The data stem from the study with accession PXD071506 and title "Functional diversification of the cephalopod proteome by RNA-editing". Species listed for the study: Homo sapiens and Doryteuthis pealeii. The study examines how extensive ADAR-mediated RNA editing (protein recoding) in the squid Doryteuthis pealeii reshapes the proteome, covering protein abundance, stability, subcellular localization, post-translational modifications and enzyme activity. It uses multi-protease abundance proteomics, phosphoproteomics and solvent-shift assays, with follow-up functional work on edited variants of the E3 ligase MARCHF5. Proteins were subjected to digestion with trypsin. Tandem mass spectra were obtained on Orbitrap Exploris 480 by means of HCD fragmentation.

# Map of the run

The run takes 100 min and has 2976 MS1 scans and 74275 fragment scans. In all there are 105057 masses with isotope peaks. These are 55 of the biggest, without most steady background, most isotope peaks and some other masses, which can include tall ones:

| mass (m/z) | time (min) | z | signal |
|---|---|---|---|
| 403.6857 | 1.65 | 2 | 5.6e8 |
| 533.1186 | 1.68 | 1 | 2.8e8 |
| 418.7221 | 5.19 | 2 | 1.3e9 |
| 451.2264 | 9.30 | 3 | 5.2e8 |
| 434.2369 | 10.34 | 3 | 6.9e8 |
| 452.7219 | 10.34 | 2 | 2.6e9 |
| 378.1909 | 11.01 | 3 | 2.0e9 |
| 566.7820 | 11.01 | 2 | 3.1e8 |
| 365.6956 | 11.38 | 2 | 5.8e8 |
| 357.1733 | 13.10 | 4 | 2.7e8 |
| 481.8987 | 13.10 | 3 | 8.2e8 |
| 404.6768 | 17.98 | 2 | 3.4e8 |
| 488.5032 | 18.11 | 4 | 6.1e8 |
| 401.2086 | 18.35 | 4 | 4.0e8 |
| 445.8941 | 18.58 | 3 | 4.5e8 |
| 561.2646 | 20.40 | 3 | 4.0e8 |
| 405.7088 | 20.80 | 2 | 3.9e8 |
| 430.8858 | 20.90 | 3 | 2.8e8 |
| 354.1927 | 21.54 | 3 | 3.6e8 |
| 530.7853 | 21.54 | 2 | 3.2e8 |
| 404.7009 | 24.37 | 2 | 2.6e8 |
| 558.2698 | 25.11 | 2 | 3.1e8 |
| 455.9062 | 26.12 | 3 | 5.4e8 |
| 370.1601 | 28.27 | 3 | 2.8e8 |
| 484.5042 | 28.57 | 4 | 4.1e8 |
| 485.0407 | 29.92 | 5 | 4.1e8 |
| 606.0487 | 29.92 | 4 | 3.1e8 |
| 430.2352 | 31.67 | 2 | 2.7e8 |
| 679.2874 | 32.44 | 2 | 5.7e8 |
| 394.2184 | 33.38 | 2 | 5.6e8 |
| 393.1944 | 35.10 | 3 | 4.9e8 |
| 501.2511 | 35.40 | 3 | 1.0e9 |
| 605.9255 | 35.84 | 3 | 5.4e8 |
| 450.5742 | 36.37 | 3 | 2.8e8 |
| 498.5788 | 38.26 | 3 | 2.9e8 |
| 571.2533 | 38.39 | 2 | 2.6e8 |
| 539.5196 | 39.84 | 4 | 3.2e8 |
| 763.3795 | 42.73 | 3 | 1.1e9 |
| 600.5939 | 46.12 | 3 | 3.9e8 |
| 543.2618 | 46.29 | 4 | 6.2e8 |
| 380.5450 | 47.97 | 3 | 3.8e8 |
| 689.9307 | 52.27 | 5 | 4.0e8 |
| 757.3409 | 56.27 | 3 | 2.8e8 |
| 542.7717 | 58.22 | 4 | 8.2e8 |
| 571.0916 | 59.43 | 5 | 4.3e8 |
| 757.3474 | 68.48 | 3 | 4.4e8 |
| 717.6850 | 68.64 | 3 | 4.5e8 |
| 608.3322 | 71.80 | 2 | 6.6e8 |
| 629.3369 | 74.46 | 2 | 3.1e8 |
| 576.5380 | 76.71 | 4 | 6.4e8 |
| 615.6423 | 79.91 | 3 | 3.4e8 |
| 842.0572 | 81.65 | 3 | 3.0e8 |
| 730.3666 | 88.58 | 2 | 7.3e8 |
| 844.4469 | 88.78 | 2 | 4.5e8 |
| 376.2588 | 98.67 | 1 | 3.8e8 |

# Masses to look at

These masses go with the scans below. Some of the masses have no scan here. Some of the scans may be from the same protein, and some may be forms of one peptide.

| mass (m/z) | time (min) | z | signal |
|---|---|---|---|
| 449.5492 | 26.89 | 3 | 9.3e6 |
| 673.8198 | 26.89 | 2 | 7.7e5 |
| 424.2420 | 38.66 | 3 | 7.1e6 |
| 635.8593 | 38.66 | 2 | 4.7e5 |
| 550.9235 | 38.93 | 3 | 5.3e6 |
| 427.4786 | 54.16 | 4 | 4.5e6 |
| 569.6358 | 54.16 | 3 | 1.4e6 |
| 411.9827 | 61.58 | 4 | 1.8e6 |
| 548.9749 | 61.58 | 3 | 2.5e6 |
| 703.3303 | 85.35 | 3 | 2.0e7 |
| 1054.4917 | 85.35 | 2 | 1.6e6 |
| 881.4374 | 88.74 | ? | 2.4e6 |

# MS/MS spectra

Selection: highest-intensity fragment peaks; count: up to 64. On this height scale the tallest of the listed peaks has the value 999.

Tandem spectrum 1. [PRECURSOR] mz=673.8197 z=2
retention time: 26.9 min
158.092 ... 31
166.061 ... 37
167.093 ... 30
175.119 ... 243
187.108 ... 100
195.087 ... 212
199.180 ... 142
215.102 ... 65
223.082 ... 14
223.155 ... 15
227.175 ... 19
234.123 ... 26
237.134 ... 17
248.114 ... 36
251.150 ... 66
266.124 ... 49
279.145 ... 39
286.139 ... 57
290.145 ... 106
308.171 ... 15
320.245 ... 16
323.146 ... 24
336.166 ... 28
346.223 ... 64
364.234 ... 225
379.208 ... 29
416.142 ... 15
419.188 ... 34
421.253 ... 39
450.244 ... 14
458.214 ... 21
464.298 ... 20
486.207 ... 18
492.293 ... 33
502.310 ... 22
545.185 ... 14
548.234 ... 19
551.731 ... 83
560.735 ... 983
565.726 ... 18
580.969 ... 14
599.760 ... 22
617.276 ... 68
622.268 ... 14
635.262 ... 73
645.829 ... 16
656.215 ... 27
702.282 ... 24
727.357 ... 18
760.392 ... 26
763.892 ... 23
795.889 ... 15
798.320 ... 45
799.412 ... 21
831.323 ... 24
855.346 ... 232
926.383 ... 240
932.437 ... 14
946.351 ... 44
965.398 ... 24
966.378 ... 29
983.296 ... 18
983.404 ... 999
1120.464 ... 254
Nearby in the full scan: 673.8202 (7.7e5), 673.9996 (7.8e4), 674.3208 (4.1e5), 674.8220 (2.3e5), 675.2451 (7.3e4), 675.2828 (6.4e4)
Best candidate: IIHGAGYSEEDR, 0.99
Source protein: Guanine nucleotide-binding protein subunit alpha (Q8MUI9, Doryteuthis pealeii)
Peak annotations: 175.119 [y1] | 290.145 [y2] | 419.188 [y3] | 548.234 [y4] | 635.262 [y5] | 798.320 [y6] | 855.346 [y7] | 926.383 [y8] | 983.404 [y9] | 1120.464 [y10] | 560.735 [y10^2+] | 617.276 [y11^2+] | 227.175 [b2] | 364.234 [b3] | 421.253 [b4] | 492.293 [b5] | 799.412 [b8] | 158.092 [y1-NH3] | 965.398 [y9-H2O] | 966.378 [y9-NH3] | 551.731 [y10-H2O^2+] | 346.223 [b3-H2O] | 199.180 [a2] | 464.298 [a5] | 167.093 [internal HG-CO] | 195.087 [internal HG] | 223.155 [internal IH-CO] | 251.150 [internal IH] | 266.124 [internal HGA] | 308.171 [internal IHG] | 323.146 [internal HGAG] | 379.208 [internal IHGA]

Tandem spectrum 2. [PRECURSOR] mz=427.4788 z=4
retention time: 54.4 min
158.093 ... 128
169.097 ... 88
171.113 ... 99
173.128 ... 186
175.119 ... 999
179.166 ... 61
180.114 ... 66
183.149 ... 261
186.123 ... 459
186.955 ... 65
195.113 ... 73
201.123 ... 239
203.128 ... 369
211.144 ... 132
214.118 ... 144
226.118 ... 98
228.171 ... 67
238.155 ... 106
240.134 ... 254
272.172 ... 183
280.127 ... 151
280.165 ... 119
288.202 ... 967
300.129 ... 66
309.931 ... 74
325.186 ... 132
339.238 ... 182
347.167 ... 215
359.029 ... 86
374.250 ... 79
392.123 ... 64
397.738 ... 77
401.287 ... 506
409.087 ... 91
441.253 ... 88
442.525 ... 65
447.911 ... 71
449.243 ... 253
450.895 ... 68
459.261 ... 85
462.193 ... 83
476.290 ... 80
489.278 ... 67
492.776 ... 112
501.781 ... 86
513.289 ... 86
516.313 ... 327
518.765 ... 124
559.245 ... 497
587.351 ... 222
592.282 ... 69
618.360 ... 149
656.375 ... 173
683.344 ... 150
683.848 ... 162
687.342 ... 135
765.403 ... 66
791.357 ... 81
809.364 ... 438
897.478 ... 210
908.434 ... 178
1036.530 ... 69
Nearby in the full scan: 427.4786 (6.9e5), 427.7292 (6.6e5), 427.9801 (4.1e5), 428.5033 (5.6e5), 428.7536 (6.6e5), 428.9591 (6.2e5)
Best candidate: NVKSLEKVC[Cysteinyl]ADLIR, 0.90
Source protein: Small ribosomal subunit protein uS10 (RPS20, P60866, Homo sapiens)
Peak annotations: 175.119 [y1] | 288.202 [y2] | 401.287 [y3] | 516.313 [y4] | 587.351 [y5] | 809.364 [y6] | 908.434 [y7] | 1036.530 [y8] | 518.765 [y8^2+] | 683.344 [y11^2+] | 214.118 [b2] | 158.093 [y1-NH3] | 791.357 [y6-H2O] | 325.186 [b3-NH3] | 441.253 [b8-NH3^2+] | 186.123 [a2] | 173.128 [internal SL-CO] | 201.123 [internal SL] | 228.171 [internal VK] | 409.087 [internal C[Cysteinyl]AD] | 683.848 [y11^2+ 13C]

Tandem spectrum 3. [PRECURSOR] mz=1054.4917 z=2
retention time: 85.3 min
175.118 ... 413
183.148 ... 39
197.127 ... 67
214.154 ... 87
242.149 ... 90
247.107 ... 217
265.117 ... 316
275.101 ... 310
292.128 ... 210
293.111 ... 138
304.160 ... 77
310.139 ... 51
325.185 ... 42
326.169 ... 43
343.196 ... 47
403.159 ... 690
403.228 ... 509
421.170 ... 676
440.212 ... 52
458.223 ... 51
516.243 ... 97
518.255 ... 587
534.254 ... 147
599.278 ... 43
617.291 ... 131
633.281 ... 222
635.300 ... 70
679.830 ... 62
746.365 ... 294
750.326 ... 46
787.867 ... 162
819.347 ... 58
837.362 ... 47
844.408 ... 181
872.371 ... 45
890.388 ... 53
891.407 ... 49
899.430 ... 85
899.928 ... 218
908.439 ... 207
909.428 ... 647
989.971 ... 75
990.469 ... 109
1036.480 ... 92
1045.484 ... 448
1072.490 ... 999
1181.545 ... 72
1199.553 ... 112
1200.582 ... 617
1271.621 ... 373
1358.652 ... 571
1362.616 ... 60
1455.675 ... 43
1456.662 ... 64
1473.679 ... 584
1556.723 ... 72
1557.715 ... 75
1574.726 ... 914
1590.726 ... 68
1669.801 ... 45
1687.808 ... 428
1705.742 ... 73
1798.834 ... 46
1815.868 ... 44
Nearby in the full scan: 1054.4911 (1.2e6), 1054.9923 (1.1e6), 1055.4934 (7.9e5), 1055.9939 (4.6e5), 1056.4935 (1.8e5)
Best candidate: EYQLTDSAKYYLDDVER, 0.99
Source protein: Guanine nucleotide-binding protein subunit alpha (Q8MUI9, Doryteuthis pealeii)
Peak annotations: 175.118 [y1] | 304.160 [y2] | 403.228 [y3] | 518.255 [y4] | 633.281 [y5] | 746.365 [y6] | 909.428 [y7] | 1072.490 [y8] | 1200.582 [y9] | 1271.621 [y10] | 1358.652 [y11] | 679.830 [y11^2+] | 1473.679 [y12] | 1574.726 [y13] | 787.867 [y13^2+] | 1687.808 [y14] | 844.408 [y14^2+] | 1815.868 [y15] | 908.439 [y15^2+] | 989.971 [y16^2+] | 293.111 [b2] | 421.170 [b3] | 534.254 [b4] | 635.300 [b5] | 750.326 [b6] | 837.362 [b7] | 1036.480 [b9] | 1199.553 [b10] | 1362.616 [b11] | 1590.726 [b13] | 1705.742 [b14] | 1455.675 [y12-H2O] | 1456.662 [y12-NH3] | 1556.723 [y13-H2O] | 1669.801 [y14-H2O] | 1798.834 [y15-NH3] | 899.430 [y15-H2O^2+] | 899.928 [y15-NH3^2+] | 275.101 [b2-H2O] | 403.159 [b3-H2O] | 516.243 [b4-H2O] | 617.291 [b5-H2O] | 819.347 [b7-H2O] | 890.388 [b8-H2O] | 1181.545 [b10-H2O] | 265.117 [a2] | 1045.484 [precursor-H2O^2+] | 214.154 [internal QL-CO] | 242.149 [internal QL] | 292.128 [internal YQ] | 325.185 [internal QLT-H2O] | 343.196 [internal QLT] | 458.223 [internal QLTD] | 990.469 [y16^2+ 13C] | 1557.715 [y13-H2O 13C]

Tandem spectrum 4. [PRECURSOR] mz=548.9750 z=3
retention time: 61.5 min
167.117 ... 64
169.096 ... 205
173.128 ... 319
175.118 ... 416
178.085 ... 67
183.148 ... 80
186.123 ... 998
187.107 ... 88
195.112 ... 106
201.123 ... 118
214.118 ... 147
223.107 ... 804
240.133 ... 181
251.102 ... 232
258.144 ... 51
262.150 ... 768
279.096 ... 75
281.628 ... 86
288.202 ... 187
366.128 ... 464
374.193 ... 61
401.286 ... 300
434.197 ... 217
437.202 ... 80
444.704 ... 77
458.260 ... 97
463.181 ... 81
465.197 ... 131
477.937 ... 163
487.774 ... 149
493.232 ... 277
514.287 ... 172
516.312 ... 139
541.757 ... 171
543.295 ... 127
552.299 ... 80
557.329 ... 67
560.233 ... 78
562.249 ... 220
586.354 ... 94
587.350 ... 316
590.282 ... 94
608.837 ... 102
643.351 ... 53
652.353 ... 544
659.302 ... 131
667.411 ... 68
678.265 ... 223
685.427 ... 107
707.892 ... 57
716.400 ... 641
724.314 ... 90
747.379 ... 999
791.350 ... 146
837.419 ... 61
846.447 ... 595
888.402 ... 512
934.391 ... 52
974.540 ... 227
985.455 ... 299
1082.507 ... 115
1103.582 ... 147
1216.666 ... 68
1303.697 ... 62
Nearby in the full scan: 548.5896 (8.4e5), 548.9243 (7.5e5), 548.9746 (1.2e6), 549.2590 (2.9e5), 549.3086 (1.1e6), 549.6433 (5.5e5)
Relative to scan 2, this peptide measures about 61.98 Da lighter. Shared peaks include scan 2's b2, y1, y2, y3, y4 and y5. Moved by the same mass, divided by the ion's charge: scan 2's y6 to 747.379, y7 to 846.447, y8 to 974.540, y8^2+ to 487.774, y11^2+ to 652.353.
Best candidate: NVKSLEKVC[Carbamidomethyl]ADLIR, 0.99
Source protein: Small ribosomal subunit protein uS10 (RPS20, P60866, Homo sapiens)
Peak annotations: 175.118 [y1] | 288.202 [y2] | 401.286 [y3] | 516.312 [y4] | 587.350 [y5] | 747.379 [y6] | 374.193 [y6^2+] | 846.447 [y7] | 974.540 [y8] | 487.774 [y8^2+] | 1103.582 [y9] | 552.299 [y9^2+] | 1216.666 [y10] | 608.837 [y10^2+] | 1303.697 [y11] | 652.353 [y11^2+] | 716.400 [y12^2+] | 477.937 [y12^3+] | 214.118 [b2] | 643.351 [y11-H2O^2+] | 707.892 [y12-NH3^2+] | 186.123 [a2] | 543.295 [precursor-NH3^3+] | 173.128 [internal SL-CO] | 201.123 [internal SL] | 240.133 [internal EK-H2O] | 258.144 [internal EK] | 458.260 [internal KSLE]

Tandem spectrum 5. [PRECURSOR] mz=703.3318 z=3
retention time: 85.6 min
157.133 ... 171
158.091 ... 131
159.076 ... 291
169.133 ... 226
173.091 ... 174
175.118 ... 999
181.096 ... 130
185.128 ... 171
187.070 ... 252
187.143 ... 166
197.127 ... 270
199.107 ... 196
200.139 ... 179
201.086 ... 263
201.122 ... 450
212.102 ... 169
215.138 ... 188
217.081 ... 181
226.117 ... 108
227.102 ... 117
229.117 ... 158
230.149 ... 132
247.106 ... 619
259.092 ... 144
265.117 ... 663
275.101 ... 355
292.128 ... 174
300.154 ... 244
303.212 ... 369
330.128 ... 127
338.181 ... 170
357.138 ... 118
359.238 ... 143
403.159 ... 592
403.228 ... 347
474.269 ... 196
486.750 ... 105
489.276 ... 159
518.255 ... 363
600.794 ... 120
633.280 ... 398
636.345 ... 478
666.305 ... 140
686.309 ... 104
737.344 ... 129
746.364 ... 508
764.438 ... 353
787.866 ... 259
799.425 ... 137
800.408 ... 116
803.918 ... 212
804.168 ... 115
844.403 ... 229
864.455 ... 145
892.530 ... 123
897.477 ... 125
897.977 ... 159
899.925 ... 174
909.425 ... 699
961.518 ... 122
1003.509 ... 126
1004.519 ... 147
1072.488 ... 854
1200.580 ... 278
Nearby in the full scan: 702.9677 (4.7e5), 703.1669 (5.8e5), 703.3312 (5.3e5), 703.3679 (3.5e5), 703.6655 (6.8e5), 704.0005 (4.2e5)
Same neutral mass as scan 3, at another charge and at about the same time. Recurring here: scan 3's y4, y5, y6, y7, y8, y9, y13^2+ and y14^2+.
Best candidate: EYQLTDSAKYYLDDVER, 0.99
Source protein: Guanine nucleotide-binding protein subunit alpha (Q8MUI9, Doryteuthis pealeii)
Peak annotations: 175.118 [y1] | 403.228 [y3] | 518.255 [y4] | 633.280 [y5] | 746.364 [y6] | 909.425 [y7] | 1072.488 [y8] | 1200.580 [y9] | 600.794 [y9^2+] | 737.344 [y12^2+] | 787.866 [y13^2+] | 844.403 [y14^2+] | 158.091 [y1-NH3] | 899.925 [y15-NH3^2+] | 275.101 [b2-H2O] | 403.159 [b3-H2O] | 265.117 [a2] | 159.076 [internal SA] | 187.143 [internal LT-CO] | 197.127 [internal LT-H2O] | 200.139 [internal AK] | 201.122 [internal LD-CO] | 215.138 [internal LT] | 217.081 [internal TD] | 229.117 [internal LD] | 292.128 [internal YQ] | 330.128 [internal DDV]

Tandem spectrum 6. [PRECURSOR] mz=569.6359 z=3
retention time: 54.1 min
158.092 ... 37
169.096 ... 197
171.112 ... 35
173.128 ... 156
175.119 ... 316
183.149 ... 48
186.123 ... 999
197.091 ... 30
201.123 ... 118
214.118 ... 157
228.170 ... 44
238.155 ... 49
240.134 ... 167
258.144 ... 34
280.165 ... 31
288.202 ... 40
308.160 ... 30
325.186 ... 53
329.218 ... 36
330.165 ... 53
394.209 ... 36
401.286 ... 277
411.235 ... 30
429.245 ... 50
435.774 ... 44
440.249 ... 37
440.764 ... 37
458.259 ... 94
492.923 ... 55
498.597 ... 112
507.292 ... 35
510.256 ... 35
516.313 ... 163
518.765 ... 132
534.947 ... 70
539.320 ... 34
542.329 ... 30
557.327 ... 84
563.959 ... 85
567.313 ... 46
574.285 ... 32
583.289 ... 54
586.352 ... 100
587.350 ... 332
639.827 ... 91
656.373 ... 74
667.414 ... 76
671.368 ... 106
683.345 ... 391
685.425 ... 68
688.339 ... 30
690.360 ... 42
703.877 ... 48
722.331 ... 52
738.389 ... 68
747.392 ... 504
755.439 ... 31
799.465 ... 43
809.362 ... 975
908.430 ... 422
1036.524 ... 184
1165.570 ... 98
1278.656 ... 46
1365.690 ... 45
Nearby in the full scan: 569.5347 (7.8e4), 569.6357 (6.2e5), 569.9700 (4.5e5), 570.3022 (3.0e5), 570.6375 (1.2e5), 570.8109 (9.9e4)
Same neutral mass as scan 2, at another charge and at about the same time. Shared peaks include that scan's y3, y4, y5, y6, y7, y8, y8^2+ and y11^2+.
Best candidate: NVKSLEKVC[Cysteinyl]ADLIR, 0.90
Source protein: Small ribosomal subunit protein uS10 (RPS20, P60866, Homo sapiens)
Peak annotations: 175.119 [y1] | 288.202 [y2] | 401.286 [y3] | 516.313 [y4] | 587.350 [y5] | 809.362 [y6] | 908.430 [y7] | 1036.524 [y8] | 518.765 [y8^2+] | 1165.570 [y9] | 583.289 [y9^2+] | 1278.656 [y10] | 639.827 [y10^2+] | 1365.690 [y11] | 683.345 [y11^2+] | 747.392 [y12^2+] | 498.597 [y12^3+] | 214.118 [b2] | 429.245 [b4] | 542.329 [b5] | 671.368 [b6] | 799.465 [b7] | 158.092 [y1-NH3] | 510.256 [y8-NH3^2+] | 574.285 [y9-H2O^2+] | 738.389 [y12-H2O^2+] | 197.091 [b2-NH3] | 325.186 [b3-NH3] | 411.235 [b4-H2O] | 440.764 [b8-H2O^2+] | 186.123 [a2] | 563.959 [precursor-NH3^3+] | 173.128 [internal SL-CO] | 201.123 [internal SL] | 228.170 [internal VK] | 240.134 [internal EK-H2O] | 258.144 [internal EK] | 329.218 [internal KSL] | 330.165 [internal SLE] | 458.259 [internal KSLE]

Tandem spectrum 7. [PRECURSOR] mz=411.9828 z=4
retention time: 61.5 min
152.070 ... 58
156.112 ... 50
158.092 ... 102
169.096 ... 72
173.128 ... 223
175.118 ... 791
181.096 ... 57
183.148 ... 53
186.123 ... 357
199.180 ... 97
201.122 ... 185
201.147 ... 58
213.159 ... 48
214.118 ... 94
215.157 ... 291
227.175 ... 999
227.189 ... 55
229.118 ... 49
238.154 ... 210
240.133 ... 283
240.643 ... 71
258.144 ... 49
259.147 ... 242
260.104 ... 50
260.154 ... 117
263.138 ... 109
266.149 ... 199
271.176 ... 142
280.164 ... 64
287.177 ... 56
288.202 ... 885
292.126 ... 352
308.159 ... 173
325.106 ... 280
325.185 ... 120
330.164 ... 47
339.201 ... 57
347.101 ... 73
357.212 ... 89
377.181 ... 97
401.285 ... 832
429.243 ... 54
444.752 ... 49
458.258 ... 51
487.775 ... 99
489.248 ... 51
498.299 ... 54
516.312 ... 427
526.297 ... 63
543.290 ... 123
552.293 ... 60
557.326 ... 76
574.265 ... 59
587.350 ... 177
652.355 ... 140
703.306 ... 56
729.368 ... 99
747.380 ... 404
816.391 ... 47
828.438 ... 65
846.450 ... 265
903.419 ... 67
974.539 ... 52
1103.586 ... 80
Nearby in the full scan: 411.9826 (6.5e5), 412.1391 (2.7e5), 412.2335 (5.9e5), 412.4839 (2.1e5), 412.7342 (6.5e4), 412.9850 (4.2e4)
The same neutral mass as scan 4, at another charge and at about the same time. Recurring here: scan 4's y5, y6, y7, y8, y8^2+, y9, y9^2+ and y11^2+.
Best candidate: NVKSLEKVC[Carbamidomethyl]ADLIR, 0.99
Source protein: Small ribosomal subunit protein uS10 (RPS20, P60866, Homo sapiens)
Peak annotations: 175.118 [y1] | 288.202 [y2] | 401.285 [y3] | 201.147 [y3^2+] | 516.312 [y4] | 587.350 [y5] | 747.380 [y6] | 846.450 [y7] | 974.539 [y8] | 487.775 [y8^2+] | 1103.586 [y9] | 552.293 [y9^2+] | 652.355 [y11^2+] | 214.118 [b2] | 429.243 [b4] | 158.092 [y1-NH3] | 271.176 [y2-NH3] | 498.299 [y4-H2O] | 729.368 [y6-H2O] | 828.438 [y7-H2O] | 543.290 [y9-H2O^2+] | 325.185 [b3-NH3] | 186.123 [a2] | 173.128 [internal SL-CO] | 199.180 [internal LI-CO] | 201.122 [internal SL] | 227.175 [internal LI] | 229.118 [internal DL] | 240.133 [internal EK-H2O] | 258.144 [internal EK] | 260.104 [internal VC[Carbamidomethyl]] | 330.164 [internal SLE] | 339.201 [internal EKV-H2O] | 347.101 [internal C[Carbamidomethyl]AD] | 357.212 [internal EKV] | 458.258 [internal KSLE]

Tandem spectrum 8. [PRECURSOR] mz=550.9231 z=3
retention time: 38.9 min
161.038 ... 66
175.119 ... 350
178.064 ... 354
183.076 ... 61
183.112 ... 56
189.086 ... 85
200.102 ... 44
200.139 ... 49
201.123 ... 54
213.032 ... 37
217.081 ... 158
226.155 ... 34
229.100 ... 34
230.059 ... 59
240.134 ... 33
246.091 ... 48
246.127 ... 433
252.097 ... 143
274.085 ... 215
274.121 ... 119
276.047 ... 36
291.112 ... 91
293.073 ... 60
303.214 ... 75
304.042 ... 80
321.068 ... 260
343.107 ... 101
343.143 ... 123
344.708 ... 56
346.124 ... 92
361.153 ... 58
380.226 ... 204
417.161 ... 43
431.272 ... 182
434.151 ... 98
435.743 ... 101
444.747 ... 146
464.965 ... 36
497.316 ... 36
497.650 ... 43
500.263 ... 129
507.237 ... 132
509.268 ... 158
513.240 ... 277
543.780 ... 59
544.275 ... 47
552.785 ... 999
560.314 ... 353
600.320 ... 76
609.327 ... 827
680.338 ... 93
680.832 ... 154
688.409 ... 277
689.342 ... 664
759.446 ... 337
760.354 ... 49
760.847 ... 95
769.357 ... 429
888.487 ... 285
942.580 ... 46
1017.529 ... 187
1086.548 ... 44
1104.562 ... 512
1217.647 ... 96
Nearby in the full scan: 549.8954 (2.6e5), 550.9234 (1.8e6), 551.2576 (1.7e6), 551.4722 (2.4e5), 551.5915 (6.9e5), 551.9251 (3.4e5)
Best candidate: [Acetyl]-AC[Carbamidomethyl]C[Carbamidomethyl]LSEEAKEQKR, 0.99
Source protein: Guanine nucleotide-binding protein subunit alpha (Q8MUI9, Doryteuthis pealeii)
Peak annotations: 175.119 [y1] | 303.214 [y2] | 431.272 [y3] | 560.314 [y4] | 688.409 [y5] | 344.708 [y5^2+] | 759.446 [y6] | 380.226 [y6^2+] | 888.487 [y7] | 444.747 [y7^2+] | 1017.529 [y8] | 509.268 [y8^2+] | 1104.562 [y9] | 552.785 [y9^2+] | 1217.647 [y10] | 609.327 [y10^2+] | 689.342 [y11^2+] | 769.357 [y12^2+] | 513.240 [y12^3+] | 274.085 [b2] | 435.743 [y7-H2O^2+] | 500.263 [y8-H2O^2+] | 1086.548 [y9-H2O] | 543.780 [y9-H2O^2+] | 544.275 [y9-NH3^2+] | 600.320 [y10-H2O^2+] | 680.338 [y11-H2O^2+] | 680.832 [y11-NH3^2+] | 760.354 [y12-H2O^2+] | 760.847 [y12-NH3^2+] | 246.091 [a2] | 183.112 [internal LS-H2O] | 189.086 [internal SE-CO] | 200.139 [internal AK] | 201.123 [internal LS] | 217.081 [internal SE] | 246.127 [internal C[Carbamidomethyl]L-CO] | 274.121 [internal C[Carbamidomethyl]L] | 293.073 [internal C[Carbamidomethyl]C[Carbamidomethyl]-CO] | 321.068 [internal C[Carbamidomethyl]C[Carbamidomethyl]] | 343.143 [internal C[Carbamidomethyl]LS-H2O] | 346.124 [internal SEE] | 361.153 [internal C[Carbamidomethyl]LS] | 417.161 [internal SEEA] | 434.151 [internal C[Carbamidomethyl]C[Carbamidomethyl]L]

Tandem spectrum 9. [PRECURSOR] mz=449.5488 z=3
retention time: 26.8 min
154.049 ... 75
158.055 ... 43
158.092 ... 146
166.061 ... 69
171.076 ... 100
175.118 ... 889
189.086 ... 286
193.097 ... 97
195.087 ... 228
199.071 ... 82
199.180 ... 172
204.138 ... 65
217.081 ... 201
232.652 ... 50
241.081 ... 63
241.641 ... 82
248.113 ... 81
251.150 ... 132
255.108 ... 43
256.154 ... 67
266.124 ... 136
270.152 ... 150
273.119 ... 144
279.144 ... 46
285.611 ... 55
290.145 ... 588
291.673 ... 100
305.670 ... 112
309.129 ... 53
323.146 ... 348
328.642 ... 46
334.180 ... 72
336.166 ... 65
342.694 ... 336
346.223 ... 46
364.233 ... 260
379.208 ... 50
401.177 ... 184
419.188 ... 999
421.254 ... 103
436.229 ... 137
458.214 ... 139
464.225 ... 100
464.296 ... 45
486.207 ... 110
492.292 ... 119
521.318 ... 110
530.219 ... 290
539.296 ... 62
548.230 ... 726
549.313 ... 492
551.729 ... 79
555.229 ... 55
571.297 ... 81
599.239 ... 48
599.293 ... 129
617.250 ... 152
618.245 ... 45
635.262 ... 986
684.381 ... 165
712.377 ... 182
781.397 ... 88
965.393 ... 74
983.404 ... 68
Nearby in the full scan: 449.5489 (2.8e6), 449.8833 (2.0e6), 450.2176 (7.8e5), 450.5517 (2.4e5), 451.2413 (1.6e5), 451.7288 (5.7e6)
Same neutral mass as scan 1, at another charge and at about the same time. Recurring here: that scan's b4, b5, y1, y2, y3, y4, y5 and y9.
Best candidate: IIHGAGYSEEDR, 0.99
Source protein: Guanine nucleotide-binding protein subunit alpha (Q8MUI9, Doryteuthis pealeii)
Peak annotations: 175.118 [y1] | 290.145 [y2] | 419.188 [y3] | 548.230 [y4] | 635.262 [y5] | 983.404 [y9] | 364.233 [b3] | 421.254 [b4] | 492.292 [b5] | 549.313 [b6] | 712.377 [b7] | 158.092 [y1-NH3] | 273.119 [y2-NH3] | 401.177 [y3-H2O] | 530.219 [y4-H2O] | 617.250 [y5-H2O] | 309.129 [y5-H2O^2+] | 965.393 [y9-H2O] | 551.729 [y10-H2O^2+] | 346.223 [b3-H2O] | 781.397 [b8-H2O] | 199.180 [a2] | 464.296 [a5] | 521.318 [a6] | 684.381 [a7] | 189.086 [internal SE-CO] | 195.087 [internal HG] | 199.071 [internal SE-H2O] | 217.081 [internal SE] | 251.150 [internal IH] | 266.124 [internal HGA] | 323.146 [internal HGAG] | 379.208 [internal IHGA]

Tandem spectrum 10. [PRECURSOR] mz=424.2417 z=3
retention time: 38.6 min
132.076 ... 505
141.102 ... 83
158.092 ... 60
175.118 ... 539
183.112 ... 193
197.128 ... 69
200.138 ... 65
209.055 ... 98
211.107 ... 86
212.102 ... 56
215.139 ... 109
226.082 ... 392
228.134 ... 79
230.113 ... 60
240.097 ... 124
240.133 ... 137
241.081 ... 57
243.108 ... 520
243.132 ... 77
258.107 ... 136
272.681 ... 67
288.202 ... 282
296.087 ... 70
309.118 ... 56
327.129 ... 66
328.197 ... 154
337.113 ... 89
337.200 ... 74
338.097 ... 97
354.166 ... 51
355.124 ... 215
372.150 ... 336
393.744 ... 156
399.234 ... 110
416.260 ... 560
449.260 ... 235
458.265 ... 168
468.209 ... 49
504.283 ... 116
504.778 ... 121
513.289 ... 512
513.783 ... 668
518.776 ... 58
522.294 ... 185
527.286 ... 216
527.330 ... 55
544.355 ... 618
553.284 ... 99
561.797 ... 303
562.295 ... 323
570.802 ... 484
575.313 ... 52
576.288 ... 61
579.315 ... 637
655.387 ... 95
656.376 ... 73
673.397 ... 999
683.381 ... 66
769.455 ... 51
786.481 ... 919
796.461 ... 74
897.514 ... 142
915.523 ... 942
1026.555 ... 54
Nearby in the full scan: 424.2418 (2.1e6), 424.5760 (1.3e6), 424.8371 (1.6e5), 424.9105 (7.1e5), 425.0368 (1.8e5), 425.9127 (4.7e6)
Best candidate: INQEIEKQLR, 0.99
Source protein: Guanine nucleotide-binding protein subunit alpha (Q8MUI9, Doryteuthis pealeii)
Peak annotations: 175.118 [y1] | 288.202 [y2] | 416.260 [y3] | 544.355 [y4] | 272.681 [y4^2+] | 673.397 [y5] | 337.200 [y5^2+] | 786.481 [y6] | 393.744 [y6^2+] | 915.523 [y7] | 458.265 [y7^2+] | 522.294 [y8^2+] | 579.315 [y9^2+] | 228.134 [b2] | 158.092 [y1-NH3] | 399.234 [y3-NH3] | 527.330 [y4-NH3] | 655.387 [y5-H2O] | 656.376 [y5-NH3] | 769.455 [y6-NH3] | 897.514 [y7-H2O] | 449.260 [y7-H2O^2+] | 1026.555 [y8-NH3] | 513.289 [y8-H2O^2+] | 513.783 [y8-NH3^2+] | 570.802 [y9-NH3^2+] | 211.107 [b2-NH3] | 468.209 [b4-NH3] | 200.138 [a2] | 328.197 [a3] | 215.139 [internal EI-CO] | 230.113 [internal QE-CO] | 240.097 [internal QE-H2O] | 243.108 [internal NQ] | 243.132 [internal EI] | 258.107 [internal QE] | 372.150 [internal NQE]

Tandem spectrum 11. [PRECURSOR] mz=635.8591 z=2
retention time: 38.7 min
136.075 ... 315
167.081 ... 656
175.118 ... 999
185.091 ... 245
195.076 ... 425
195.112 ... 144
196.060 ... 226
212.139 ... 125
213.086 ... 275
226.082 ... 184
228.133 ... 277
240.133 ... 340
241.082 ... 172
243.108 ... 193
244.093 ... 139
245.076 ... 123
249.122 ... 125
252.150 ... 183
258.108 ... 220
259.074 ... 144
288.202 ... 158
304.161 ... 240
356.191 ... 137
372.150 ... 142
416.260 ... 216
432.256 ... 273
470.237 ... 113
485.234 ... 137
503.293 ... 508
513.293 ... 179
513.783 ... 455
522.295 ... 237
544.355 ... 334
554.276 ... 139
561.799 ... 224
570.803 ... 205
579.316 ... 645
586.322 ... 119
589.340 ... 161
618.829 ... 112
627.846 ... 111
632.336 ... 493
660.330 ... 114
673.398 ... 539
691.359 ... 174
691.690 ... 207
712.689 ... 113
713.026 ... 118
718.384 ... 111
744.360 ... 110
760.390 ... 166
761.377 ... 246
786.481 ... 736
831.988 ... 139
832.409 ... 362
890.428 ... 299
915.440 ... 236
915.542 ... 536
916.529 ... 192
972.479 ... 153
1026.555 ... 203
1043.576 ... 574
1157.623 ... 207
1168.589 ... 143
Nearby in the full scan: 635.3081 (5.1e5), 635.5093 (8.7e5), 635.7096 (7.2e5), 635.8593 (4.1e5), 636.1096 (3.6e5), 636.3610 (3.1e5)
The same neutral mass as scan 10, at another charge and at about the same time. The peaks in common include scan 10's y1, y2, y3, y4, y5, y6, y8^2+ and y9^2+.
Best candidate: INQEIEKQLR, 0.99
Source protein: Guanine nucleotide-binding protein subunit alpha (Q8MUI9, Doryteuthis pealeii)
Peak annotations: 175.118 [y1] | 288.202 [y2] | 416.260 [y3] | 544.355 [y4] | 673.398 [y5] | 786.481 [y6] | 1043.576 [y8] | 522.295 [y8^2+] | 1157.623 [y9] | 579.316 [y9^2+] | 228.133 [b2] | 356.191 [b3] | 485.234 [b4] | 1026.555 [y8-NH3] | 513.293 [y8-H2O^2+] | 513.783 [y8-NH3^2+] | 570.803 [y9-NH3^2+] | 243.108 [internal NQ] | 258.108 [internal QE] | 372.150 [internal NQE]

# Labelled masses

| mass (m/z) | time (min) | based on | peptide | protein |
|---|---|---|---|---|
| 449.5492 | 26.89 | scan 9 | IIHGAGYSEEDR | Guanine nucleotide-binding protein subunit alpha (Q8MUI9) |
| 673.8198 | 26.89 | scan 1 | IIHGAGYSEEDR | Guanine nucleotide-binding protein subunit alpha (Q8MUI9) |
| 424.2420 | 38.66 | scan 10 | INQEIEKQLR | Guanine nucleotide-binding protein subunit alpha (Q8MUI9) |
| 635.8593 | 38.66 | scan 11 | INQEIEKQLR | Guanine nucleotide-binding protein subunit alpha (Q8MUI9) |
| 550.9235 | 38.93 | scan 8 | [Acetyl]-AC[Carbamidomethyl]C[Carbamidomethyl]LSEEAKEQKR | Guanine nucleotide-binding protein subunit alpha (Q8MUI9) |
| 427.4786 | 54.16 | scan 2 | NVKSLEKVC[Cysteinyl]ADLIR | RPS20 |
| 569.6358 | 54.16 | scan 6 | NVKSLEKVC[Cysteinyl]ADLIR | RPS20 |
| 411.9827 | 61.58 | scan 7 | NVKSLEKVC[Carbamidomethyl]ADLIR | RPS20 |
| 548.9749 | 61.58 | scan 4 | NVKSLEKVC[Carbamidomethyl]ADLIR | RPS20 |
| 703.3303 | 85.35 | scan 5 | EYQLTDSAKYYLDDVER | Guanine nucleotide-binding protein subunit alpha (Q8MUI9) |
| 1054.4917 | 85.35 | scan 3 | EYQLTDSAKYYLDDVER | Guanine nucleotide-binding protein subunit alpha (Q8MUI9) |
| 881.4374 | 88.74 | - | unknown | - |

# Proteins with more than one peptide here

- Scans 1, 3, 5, 8, 9, 10 and 11: 4 peptides of Guanine nucleotide-binding protein subunit alpha (Q8MUI9, Doryteuthis pealeii). These scans cover residues 2-24, 55-66 and 144-160 of its 354 residues.